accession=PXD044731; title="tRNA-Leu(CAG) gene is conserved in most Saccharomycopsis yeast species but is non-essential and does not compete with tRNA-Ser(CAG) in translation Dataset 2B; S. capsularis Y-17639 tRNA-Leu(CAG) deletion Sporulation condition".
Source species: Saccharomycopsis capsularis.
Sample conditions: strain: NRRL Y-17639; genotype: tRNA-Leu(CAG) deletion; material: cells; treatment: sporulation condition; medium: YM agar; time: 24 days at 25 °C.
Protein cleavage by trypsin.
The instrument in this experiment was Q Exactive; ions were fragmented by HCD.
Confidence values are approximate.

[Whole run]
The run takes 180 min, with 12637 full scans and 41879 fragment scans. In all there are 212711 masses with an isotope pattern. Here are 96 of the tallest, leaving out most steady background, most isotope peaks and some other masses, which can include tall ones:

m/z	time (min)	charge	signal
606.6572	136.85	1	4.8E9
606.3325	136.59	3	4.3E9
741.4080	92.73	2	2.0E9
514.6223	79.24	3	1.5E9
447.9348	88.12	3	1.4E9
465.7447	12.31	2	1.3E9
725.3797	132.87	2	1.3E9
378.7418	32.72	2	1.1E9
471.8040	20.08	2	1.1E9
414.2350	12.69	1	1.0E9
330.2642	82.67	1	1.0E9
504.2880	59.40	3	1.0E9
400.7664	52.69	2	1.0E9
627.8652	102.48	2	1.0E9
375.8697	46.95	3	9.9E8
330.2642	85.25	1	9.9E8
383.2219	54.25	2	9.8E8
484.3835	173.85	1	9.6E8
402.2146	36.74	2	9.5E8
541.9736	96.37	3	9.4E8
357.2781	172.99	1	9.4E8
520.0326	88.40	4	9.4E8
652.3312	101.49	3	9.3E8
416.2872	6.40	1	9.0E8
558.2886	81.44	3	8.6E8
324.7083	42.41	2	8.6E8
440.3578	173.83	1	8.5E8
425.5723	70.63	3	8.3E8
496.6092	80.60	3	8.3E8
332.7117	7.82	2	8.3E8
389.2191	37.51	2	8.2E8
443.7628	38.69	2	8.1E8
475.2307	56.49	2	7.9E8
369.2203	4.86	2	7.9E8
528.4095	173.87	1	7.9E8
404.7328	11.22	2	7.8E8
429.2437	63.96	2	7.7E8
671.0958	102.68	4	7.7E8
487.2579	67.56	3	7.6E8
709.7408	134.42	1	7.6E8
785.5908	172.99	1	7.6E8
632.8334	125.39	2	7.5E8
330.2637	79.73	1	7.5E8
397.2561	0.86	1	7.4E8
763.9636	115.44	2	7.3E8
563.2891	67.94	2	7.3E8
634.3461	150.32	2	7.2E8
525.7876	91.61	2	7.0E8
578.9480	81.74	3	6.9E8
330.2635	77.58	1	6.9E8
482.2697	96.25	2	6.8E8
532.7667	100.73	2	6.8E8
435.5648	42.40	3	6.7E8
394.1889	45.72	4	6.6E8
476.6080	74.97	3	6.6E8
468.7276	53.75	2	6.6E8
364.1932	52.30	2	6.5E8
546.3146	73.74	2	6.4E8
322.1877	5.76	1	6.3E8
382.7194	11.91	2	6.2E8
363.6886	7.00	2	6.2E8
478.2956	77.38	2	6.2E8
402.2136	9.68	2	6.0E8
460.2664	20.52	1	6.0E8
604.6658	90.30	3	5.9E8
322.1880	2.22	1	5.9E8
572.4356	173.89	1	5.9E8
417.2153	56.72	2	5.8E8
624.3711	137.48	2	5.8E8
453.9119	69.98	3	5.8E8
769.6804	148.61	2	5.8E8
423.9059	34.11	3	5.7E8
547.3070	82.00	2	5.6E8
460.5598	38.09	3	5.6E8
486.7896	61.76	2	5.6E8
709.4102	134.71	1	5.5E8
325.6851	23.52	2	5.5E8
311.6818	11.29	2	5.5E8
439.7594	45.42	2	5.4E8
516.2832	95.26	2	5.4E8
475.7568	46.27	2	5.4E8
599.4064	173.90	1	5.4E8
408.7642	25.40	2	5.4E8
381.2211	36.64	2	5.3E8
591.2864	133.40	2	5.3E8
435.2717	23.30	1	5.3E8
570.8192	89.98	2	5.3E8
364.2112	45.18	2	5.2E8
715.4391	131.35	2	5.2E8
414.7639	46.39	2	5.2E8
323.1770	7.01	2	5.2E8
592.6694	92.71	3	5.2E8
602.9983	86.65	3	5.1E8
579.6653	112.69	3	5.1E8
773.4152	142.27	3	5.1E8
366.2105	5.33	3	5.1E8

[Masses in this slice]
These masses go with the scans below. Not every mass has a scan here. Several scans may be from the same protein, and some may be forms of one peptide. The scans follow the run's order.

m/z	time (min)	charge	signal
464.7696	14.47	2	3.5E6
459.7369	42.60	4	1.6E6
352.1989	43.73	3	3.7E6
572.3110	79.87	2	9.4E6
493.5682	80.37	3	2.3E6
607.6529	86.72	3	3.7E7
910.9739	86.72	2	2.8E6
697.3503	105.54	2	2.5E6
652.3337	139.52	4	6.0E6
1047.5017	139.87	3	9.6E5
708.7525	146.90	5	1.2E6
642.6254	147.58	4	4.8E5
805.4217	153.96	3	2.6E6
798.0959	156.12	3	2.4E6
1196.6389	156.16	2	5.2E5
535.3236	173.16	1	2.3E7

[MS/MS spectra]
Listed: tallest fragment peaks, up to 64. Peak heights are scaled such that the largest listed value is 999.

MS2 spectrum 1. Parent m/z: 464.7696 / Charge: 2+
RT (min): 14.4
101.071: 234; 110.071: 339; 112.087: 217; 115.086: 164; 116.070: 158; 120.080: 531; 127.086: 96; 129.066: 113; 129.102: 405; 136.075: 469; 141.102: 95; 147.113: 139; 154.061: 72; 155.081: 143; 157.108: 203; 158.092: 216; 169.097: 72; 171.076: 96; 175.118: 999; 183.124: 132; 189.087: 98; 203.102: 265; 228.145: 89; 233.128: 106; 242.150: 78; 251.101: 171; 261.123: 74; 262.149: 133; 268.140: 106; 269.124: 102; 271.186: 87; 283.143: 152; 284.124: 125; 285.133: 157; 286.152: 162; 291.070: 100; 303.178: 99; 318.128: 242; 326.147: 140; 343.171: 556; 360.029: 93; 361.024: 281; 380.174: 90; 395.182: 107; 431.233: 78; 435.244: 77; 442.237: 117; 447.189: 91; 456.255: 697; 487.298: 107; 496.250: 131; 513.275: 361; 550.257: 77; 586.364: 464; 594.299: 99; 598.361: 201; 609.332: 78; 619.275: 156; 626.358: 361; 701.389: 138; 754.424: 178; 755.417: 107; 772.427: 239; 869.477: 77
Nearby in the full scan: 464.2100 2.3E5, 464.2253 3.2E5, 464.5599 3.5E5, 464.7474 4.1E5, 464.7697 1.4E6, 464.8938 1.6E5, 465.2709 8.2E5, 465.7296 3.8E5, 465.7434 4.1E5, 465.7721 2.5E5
Putative IDs: {"RADVALQR": 0.99}
Ions assigned: y1 175.118; prec-NH3^2+ 456.255; b3 343.171; y5 586.364; b5 513.275; b6 626.358; y7 772.427; immonium Q 101.071; immonium R-NH3 112.087; y1-NH3 158.092; y1-H2O 157.108; a6 598.361; b7 754.424; y2-NH3 286.152; b3-NH3 326.147; y6 701.389; b5-NH3 496.250; b4 442.237; y4 487.298; y2 303.178; b2 228.145; b6-NH3 609.332; internal-LQ 242.150

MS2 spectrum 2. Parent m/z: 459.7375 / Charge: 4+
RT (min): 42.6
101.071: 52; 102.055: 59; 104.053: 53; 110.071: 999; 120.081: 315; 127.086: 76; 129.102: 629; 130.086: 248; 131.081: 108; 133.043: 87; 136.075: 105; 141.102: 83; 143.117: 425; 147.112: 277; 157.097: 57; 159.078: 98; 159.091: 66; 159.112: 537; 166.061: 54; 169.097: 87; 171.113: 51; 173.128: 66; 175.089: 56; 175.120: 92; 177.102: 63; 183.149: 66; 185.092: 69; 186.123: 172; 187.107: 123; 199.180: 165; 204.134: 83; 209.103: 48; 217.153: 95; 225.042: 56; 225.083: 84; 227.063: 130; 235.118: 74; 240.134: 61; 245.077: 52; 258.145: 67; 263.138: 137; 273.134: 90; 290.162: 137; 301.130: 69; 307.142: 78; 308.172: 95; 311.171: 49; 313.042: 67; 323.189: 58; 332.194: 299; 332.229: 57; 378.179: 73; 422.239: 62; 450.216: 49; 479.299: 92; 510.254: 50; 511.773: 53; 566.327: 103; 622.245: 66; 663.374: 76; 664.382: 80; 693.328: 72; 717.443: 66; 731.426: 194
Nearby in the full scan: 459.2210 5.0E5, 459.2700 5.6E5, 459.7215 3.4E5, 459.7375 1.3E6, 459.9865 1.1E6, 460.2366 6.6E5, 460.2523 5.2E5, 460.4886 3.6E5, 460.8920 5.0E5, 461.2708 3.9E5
Putative IDs: {"GIHPIK(+57.02)VAHGFDEAC(+57.02)K": 0.30, "GIHPIKVAH(+57.02)GFDEAC(+57.02)K": 0.05, "other": 0.65}
Ions assigned under the best match: immonium H 110.071; y1-H2O 129.102; a2 143.117; immonium F 120.081; y1 147.112; y1-NH3 130.086; b3-H2O 290.162; b3 308.172; immonium C(cam) 133.043; y2 307.142; y3 378.179; y5 622.245; immonium E 102.055; b2 171.113; y13^3+ 510.254

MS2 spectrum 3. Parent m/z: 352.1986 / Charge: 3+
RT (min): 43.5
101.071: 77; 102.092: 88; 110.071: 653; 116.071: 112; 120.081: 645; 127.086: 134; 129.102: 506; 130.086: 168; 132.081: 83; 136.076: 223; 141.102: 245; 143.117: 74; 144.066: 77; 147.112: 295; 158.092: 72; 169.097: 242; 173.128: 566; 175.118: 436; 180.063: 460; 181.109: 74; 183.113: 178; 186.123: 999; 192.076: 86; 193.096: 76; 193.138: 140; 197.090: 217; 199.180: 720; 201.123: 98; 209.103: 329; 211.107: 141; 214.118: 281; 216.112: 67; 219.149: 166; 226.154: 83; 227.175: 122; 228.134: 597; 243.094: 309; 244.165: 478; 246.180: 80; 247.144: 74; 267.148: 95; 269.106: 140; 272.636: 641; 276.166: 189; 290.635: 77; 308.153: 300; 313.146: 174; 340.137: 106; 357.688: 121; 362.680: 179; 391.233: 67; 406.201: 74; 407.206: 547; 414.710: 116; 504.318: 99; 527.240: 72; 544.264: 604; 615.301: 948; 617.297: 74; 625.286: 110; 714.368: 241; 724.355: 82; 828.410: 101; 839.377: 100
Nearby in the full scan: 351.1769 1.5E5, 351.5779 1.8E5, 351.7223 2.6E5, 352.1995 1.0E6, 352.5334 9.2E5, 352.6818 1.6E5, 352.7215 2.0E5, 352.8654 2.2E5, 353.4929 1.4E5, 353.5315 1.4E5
Putative IDs: {"LLNVAHMTR": 0.99}
Ions assigned: y5 615.301; a2 199.180; immonium H 110.071; y4^2+ 272.636; y4 544.264; y3 407.206; y1 175.118; y5^2+ 308.153; y6 714.368; y2 276.166; b2 227.175; y6^2+ 357.688; y7^2+ 414.710; y7 828.410; y7-NH3^2+ 406.201; y1-NH3 158.092; y4-NH3 527.240

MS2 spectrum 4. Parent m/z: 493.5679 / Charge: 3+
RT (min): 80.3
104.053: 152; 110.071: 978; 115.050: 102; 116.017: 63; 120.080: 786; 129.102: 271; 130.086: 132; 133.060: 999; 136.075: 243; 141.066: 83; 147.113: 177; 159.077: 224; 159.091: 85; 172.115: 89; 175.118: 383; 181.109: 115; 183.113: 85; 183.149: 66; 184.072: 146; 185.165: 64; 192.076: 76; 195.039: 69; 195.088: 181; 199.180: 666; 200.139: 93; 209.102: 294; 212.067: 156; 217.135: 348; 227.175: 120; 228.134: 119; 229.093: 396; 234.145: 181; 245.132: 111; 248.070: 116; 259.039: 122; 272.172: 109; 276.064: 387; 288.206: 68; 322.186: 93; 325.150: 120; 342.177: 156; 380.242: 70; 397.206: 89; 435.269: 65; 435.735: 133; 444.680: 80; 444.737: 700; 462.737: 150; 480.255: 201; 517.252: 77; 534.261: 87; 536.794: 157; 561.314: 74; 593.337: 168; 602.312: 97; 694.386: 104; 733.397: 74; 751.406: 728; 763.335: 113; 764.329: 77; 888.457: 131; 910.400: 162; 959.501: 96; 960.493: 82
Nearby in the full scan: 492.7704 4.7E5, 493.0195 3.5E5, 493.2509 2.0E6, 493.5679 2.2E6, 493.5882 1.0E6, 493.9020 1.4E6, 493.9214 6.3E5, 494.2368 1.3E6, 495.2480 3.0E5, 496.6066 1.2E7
Putative IDs: {"DC(+57.02)MIAHGTSAFLR": 0.99}
Ions assigned: immonium H 110.071; immonium F 120.080; y7 751.406; y8^2+ 444.737; b2 276.064; y1 175.118; internal-MI-CO 217.135; internal-AH 209.102; internal-GT 159.077; y9^2+ 480.255; internal-HG 195.088; y5 593.337; y10^2+ 536.794; immonium M 104.053; y8-H2O^2+ 435.735; y8 888.457; a2 248.070; internal-AH-CO 181.109; internal-MI 245.132; y6 694.386; y11^2+ 602.312; y9 959.501; internal-IAH 322.186; internal-GT-H2O 141.066; y7-H2O 733.397; y3 435.269

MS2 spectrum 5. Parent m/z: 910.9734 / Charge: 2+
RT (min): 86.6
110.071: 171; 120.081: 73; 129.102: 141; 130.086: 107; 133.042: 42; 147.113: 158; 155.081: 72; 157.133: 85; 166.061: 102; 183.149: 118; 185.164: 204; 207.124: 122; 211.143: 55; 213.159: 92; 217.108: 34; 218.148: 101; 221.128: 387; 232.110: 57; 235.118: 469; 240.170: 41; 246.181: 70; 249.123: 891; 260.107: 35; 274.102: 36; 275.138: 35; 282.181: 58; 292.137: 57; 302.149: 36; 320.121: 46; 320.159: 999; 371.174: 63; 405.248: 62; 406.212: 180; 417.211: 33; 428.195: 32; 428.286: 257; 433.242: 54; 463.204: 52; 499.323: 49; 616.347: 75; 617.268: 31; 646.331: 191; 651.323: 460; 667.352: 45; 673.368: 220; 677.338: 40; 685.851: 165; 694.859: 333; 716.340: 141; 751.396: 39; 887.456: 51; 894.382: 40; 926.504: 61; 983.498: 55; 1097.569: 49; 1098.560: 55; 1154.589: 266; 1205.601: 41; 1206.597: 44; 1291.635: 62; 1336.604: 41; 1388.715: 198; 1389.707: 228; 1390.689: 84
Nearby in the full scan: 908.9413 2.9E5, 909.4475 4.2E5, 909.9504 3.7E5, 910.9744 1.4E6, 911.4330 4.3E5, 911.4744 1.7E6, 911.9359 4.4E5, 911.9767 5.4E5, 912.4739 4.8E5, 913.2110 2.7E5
Putative IDs: {"TFAIPHGGGGPGVGPIC(+57.02)VK": 0.99}
Ions assigned: b3 320.159; b2 249.123; internal-PH 235.118; a2 221.128; y15^2+ 694.859; y13 1154.589; y15 M+1 1389.707; y6 673.368; y15 1388.715; y14^2+ 646.331; y3 406.212; immonium H 110.071; y1 147.113; y1-H2O 129.102; internal-PH-CO 207.124; internal-IP-CO 183.149; y1-NH3 130.086; y5 616.347; immonium F 120.081; internal-GP 155.081; y2 246.181; internal-PIC(+57.02) 371.174; a4 405.248; y14 1291.635; y9 926.504; internal-AIP 282.181; internal-C(+57.02)V-CO 232.110; internal-PHG 292.137; internal-IP 211.143; b4 433.242; internal-PHGGGG 463.204; y12 1097.569; b6 667.352; b14 M+1 1206.597; immonium C(cam) 133.042; b14 1205.601; y16^2+ 751.396; b3-H2O 302.149; internal-C(+57.02)V 260.107; internal-GPIC(+57.02) 428.195

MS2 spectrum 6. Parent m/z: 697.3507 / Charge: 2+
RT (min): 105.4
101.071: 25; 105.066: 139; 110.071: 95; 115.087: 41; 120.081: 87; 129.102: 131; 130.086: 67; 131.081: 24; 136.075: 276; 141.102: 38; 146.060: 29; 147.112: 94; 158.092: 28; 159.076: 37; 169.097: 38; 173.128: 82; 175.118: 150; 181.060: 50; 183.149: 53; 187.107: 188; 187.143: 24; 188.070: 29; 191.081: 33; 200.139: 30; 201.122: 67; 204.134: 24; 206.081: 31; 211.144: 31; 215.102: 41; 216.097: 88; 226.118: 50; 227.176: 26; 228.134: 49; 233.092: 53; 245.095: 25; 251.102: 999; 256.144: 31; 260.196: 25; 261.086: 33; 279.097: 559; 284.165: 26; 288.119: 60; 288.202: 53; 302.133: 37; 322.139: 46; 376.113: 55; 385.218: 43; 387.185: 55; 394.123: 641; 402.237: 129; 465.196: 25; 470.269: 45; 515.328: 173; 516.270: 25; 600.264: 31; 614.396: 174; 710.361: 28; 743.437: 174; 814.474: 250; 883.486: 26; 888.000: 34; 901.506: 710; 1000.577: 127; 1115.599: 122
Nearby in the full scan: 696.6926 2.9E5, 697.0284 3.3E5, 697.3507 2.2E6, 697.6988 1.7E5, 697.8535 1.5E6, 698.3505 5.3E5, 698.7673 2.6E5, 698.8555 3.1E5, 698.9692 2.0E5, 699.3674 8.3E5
Putative IDs: unassigned

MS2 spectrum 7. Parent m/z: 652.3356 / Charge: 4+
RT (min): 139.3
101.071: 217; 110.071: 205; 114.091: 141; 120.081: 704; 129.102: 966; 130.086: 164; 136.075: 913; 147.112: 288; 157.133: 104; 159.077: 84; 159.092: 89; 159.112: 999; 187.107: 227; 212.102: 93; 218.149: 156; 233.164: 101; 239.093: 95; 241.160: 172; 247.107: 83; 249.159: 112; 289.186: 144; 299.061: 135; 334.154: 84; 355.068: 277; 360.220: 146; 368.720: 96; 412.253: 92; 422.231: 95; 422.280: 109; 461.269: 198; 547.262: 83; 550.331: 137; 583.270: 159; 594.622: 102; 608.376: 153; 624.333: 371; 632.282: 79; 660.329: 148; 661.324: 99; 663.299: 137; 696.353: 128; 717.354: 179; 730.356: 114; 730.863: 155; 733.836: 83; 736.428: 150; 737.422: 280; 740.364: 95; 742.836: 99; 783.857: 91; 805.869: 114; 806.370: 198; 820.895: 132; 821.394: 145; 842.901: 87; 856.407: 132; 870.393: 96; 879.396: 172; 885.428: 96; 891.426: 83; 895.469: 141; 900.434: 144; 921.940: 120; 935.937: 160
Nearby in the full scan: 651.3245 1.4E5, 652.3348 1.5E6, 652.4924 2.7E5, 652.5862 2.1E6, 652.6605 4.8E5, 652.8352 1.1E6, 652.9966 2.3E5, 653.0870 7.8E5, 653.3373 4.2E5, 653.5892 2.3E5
Putative IDs: {"SVKPPVQLFGLEGTYASALYSAAAK + a calcium ion in place of two protons (+37.947 Da) (site open)": 0.40, "other": 0.60}
Ions assigned: a2 159.112; y1-H2O 129.102; immonium Y 136.075; immonium F 120.081; y1 147.112; b2 187.107; immonium Q 101.071; y16^2+ M+1 806.370; y17^2+ 879.396; y1-NH3 130.086; y18^2+ 935.937; y2 218.149; b6 608.376; b7 736.428; y4 360.220; y3 289.186; y16^2+ 805.869; b7^2+ 368.720; y17-H2O^2+ 870.393; b4 412.253

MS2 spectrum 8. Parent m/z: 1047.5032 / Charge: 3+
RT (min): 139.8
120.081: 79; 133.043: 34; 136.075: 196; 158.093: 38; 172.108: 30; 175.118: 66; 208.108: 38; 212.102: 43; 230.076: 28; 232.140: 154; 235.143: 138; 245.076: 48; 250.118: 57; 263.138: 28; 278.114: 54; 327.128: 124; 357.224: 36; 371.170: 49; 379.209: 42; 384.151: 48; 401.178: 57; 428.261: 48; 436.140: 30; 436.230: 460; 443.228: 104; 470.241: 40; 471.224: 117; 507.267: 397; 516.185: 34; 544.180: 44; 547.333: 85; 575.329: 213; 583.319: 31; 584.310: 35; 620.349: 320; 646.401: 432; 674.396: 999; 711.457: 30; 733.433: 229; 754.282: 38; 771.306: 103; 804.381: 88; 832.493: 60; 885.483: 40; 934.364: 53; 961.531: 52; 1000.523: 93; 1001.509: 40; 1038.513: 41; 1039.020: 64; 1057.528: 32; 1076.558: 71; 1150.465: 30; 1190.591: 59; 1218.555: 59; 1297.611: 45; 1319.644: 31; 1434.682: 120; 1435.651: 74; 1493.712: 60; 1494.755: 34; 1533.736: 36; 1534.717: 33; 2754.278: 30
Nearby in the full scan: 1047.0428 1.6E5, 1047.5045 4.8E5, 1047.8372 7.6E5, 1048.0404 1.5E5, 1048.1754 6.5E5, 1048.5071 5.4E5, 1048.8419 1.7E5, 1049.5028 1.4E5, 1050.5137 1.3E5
Putative IDs: {"RVTAFVPNDGC(+57.02)LNYVDENDEVLLAGFGR": 0.99}
Ions assigned: b6 674.396; y4 436.230; a6 646.401; y5 507.267; y6 620.349; y7 733.433; b5 575.329; immonium Y 136.075; y2 232.140; internal-YV-CO 235.143; internal-PND 327.128; y13 1434.682; b9 1000.523; b14^2+ 804.381; a5 547.333; b2-NH3^2+ 120.081; y10 1076.558; y1 175.118; y8 832.493; internal-NY-CO 250.118; internal-NY 278.114; internal-PNDG 384.151; internal-DE 245.076; b4 428.261; internal-PNDGC(+57.02) 544.180; internal-PN 212.102; y3 379.209; b8 885.483; y1-NH3 158.093; y14 1533.736; b3 357.224; immonium C(cam) 133.043; b10 1057.528; y12 1319.644; internal-ND 230.076; internal-YV 263.138

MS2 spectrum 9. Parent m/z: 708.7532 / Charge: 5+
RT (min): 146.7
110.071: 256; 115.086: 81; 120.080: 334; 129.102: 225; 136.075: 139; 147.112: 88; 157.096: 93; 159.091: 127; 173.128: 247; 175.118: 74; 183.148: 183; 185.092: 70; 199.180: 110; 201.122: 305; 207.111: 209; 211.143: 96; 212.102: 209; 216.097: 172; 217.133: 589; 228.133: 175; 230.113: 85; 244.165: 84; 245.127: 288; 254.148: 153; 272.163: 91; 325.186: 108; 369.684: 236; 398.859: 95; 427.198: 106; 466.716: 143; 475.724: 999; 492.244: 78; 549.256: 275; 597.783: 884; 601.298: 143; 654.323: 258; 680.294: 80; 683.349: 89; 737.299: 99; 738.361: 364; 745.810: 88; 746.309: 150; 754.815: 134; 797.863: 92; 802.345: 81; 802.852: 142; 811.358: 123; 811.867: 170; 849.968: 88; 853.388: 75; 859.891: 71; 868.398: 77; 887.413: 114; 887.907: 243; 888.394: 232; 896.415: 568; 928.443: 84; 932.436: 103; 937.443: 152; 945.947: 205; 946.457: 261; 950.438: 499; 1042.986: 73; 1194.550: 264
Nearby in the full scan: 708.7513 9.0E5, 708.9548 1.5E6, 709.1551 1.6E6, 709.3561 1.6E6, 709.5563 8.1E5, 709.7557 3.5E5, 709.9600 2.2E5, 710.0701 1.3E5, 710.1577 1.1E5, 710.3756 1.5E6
Putative IDs: {"QTWTHC(+57.02)EIHPSMILGVAASIIPFPDHNQSPR": 0.90}
Ions assigned: y8^2+ 475.724; y10^2+ 597.783; internal-PF-CO 217.133; b15^2+ 896.415; y8 950.438; y6 738.361; immonium F 120.080; internal-SI 201.122; internal-PF 245.127; y9^2+ 549.256; y10 1194.550; y11^2+ 654.323; immonium H 110.071; internal-SI-CO 173.128; b15-NH3^2+ 887.907; y6^2+ 369.684; internal-GV-CO 129.102; b2-H2O 212.102; b16^2+ 945.947; internal-IP-CO 183.148; internal-GVA 228.133; internal-QS 216.097; b13^2+ M+1 811.867; b16-NH3^2+ 937.443; b12-NH3^2+ 746.309; y8-H2O^2+ 466.716; y5 601.298; b13-NH3^2+ 802.852; b12^2+ 754.815; immonium W 159.091; b13^2+ 811.358; b15-H2O^2+ 887.413; y7^2+ 427.198; y8-H2O 932.436; internal-IP 211.143; y10^3+ 398.859; internal-GV 157.096; b12-H2O^2+ 745.810; b2 230.113; b11-H2O^2+ 680.294; y7 853.388; y1 175.118; internal-PS 185.092

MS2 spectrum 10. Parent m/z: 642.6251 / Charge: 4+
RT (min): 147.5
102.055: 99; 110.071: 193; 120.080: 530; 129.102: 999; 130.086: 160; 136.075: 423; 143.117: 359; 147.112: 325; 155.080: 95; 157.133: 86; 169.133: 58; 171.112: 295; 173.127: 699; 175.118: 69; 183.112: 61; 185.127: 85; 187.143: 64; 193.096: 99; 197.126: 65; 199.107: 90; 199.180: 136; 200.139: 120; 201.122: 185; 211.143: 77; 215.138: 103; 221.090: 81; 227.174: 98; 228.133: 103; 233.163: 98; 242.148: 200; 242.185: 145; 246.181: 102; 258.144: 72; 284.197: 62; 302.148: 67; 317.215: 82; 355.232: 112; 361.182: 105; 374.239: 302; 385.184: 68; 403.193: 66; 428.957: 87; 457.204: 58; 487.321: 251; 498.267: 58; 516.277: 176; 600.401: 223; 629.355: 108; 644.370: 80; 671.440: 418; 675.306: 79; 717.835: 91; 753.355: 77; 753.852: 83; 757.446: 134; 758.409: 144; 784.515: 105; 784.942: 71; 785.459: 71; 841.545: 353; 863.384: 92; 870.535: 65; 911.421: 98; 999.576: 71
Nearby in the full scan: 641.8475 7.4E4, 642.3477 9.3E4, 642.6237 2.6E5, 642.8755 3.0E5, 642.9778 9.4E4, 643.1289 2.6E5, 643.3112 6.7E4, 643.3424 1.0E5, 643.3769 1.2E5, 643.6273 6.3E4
Putative IDs: {"IKPGFTLIEPTSGNTGIGLALLGAVK": 0.99}
Ions assigned: y1-H2O 129.102; immonium F 120.080; y7 671.440; y9 841.545; y1 147.112; y4 374.239; y5 487.321; y6 600.401; internal-GLA 242.148; internal-PGFTL 516.277; y1-NH3 130.086; b2 242.185; b7 757.446; internal-IGLA 355.232; internal-PGFTLI 629.355; y8 784.515; internal-GIG 228.133; y2 246.181; immonium E 102.055; y3 317.215; b6 644.370; y17^2+ 784.942; b9 999.576; internal-PGF 302.148; internal-PGFT 403.193; b8 870.535

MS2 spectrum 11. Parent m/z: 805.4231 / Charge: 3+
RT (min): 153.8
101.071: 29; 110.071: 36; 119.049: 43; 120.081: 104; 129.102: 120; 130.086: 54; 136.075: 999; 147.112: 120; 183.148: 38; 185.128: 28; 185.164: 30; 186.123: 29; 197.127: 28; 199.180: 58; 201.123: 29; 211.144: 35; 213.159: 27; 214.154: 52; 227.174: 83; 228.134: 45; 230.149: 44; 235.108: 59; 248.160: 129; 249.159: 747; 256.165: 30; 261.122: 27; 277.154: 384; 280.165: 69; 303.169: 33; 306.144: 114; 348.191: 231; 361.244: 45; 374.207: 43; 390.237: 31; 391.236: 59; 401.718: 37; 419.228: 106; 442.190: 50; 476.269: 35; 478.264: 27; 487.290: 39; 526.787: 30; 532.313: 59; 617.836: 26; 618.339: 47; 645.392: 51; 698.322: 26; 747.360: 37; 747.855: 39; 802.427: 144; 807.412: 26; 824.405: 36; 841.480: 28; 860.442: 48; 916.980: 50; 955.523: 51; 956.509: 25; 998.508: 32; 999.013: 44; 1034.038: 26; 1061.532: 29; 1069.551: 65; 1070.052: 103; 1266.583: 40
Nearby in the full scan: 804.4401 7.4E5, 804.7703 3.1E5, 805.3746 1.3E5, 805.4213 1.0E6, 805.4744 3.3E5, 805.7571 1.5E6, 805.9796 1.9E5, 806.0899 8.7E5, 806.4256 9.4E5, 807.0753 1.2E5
Putative IDs: {"YLAAYLLLVQAGNAEPSVADVSK, carrying a sodium ion in place of a proton (+21.982 Da) at an undetermined site": 0.40, "other": 0.60}
Ions assigned: immonium Y 136.075; a2 249.159; b2 277.154; b3 348.191; y8 802.427; y1-H2O 129.102; y1 147.112; internal-AAY 306.144; b4 419.228; y21^2+ M+1 1070.052; internal-LL 227.174; y21^2+ 1069.551; internal-AY 235.108; internal-LL-CO 199.180; y1-NH3 130.086; y18^2+ 916.980; y17^2+ 860.442; y6 618.339; internal-VQ 228.134; y19^2+ M+1 999.013; y13 1266.583; y15^2+ M+1 747.855; y8^2+ 401.718; y15^2+ 747.360; y19^2+ 998.508; internal-YLL 390.237; internal-LAA 256.165; internal-LV-CO 185.164; immonium Q 101.071; internal-LA 185.128; internal-LV 213.159; y20^2+ 1034.038

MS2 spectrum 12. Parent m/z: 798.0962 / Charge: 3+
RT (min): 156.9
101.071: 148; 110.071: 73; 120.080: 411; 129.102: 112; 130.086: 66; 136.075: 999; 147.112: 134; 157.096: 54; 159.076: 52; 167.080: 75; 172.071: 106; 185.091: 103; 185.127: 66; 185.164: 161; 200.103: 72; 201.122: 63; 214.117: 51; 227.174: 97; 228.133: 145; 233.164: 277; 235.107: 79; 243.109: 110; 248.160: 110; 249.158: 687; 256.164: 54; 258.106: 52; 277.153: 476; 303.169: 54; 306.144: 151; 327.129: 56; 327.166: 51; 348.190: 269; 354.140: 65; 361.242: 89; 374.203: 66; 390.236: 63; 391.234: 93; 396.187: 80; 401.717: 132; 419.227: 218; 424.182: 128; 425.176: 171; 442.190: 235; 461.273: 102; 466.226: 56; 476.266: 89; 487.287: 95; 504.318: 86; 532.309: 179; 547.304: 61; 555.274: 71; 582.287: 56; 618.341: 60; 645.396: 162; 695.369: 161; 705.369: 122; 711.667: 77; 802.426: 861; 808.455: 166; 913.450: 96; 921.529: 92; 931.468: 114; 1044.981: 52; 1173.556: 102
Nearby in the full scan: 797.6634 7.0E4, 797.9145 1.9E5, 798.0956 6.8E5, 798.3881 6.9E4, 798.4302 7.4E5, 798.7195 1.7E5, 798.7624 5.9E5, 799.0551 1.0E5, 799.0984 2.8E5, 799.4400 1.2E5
Putative IDs: {"YLAAYLLLVQAGNAEPSVADVSK": 0.98}
Ions assigned: immonium Y 136.075; y8 802.426; a2 249.158; b2 277.153; b3 348.190; b4 419.227; b7 808.455; b6 695.369; internal-AAY 306.144; immonium Q 101.071; internal-VQ 228.133; y1 147.112; y8^2+ 401.717; y7 705.369; y9 931.468; y1-H2O 129.102; internal-AGN 243.109; internal-GN 172.071; internal-PS 185.091; y12 1173.556; internal-AYLL 461.273; internal-LL 227.174; y9-H2O 913.450; a4 391.234; b8 921.529; internal-AY 235.107; internal-PS-H2O 167.080; internal-QA 200.103; y1-NH3 130.086; internal-LA 185.127; internal-YLL 390.236; y6 618.341; b5 582.287; internal-PS-CO 157.096; internal-LAA 256.164

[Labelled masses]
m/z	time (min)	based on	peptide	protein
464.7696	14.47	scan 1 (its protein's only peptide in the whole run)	RADVALQR	Pat1 protein (A0AAV5QQ05) (rests on one peptide)
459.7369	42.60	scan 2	GIHPIK(+57.02)VAHGFDEAC(+57.02)K (only a guess)	T-complex protein 1 subunit epsilon (A0AAV5QS21), if the peptide is right
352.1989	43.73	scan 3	LLNVAHMTR	Sok2 protein (A0AAV5QKM6)
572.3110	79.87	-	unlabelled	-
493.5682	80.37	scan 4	DC(+57.02)MIAHGTSAFLR	DNA-directed RNA polymerase subunit beta (A0AAV5QIN3)
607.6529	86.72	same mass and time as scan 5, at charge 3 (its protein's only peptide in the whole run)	TFAIPHGGGGPGVGPIC(+57.02)VK	Glycine cleavage system P protein (A0AAV5QJ15) (rests on one peptide)
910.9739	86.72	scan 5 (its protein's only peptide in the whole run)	TFAIPHGGGGPGVGPIC(+57.02)VK	Glycine cleavage system P protein (A0AAV5QJ15) (rests on one peptide)
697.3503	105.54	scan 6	unlabelled	-
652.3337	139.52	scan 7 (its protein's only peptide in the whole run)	SVKPPVQLFGLEGTYASALYSAAAK with a calcium ion in place of two protons (+37.947 Da); the site is not settled (only a guess)	ATP synthase subunit 5, mitochondrial (A0AAV5QLQ5), if the peptide is right (rests on one peptide)
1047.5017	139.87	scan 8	RVTAFVPNDGC(+57.02)LNYVDENDEVLLAGFGR	Ribosomal 40S subunit protein S23A (A0AAV5QMS8)
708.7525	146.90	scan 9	QTWTHC(+57.02)EIHPSMILGVAASIIPFPDHNQSPR	a variant or close relative of DNA-directed RNA polymerase subunit beta (A0AAV5QIN3)
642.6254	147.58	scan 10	IKPGFTLIEPTSGNTGIGLALLGAVK	Cystathionine beta-synthase (A0AAV5QJG8)
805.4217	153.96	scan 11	YLAAYLLLVQAGNAEPSVADVSK and a sodium ion in place of a proton (+21.982 Da), position not fixed by the fragments (only a guess)	Ribosomal protein P2A (A0AAV5QNR6), if the peptide is right
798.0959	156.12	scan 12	YLAAYLLLVQAGNAEPSVADVSK	Ribosomal protein P2A (A0AAV5QNR6)
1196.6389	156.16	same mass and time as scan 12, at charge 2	YLAAYLLLVQAGNAEPSVADVSK	Ribosomal protein P2A (A0AAV5QNR6)
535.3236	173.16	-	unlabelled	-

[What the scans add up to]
- Scans 4 and 9: 2 peptides of DNA-directed RNA polymerase subunit beta (DASC09_021200, A0AAV5QIN3, Saccharomycopsis crataegensis) or of its close relatives.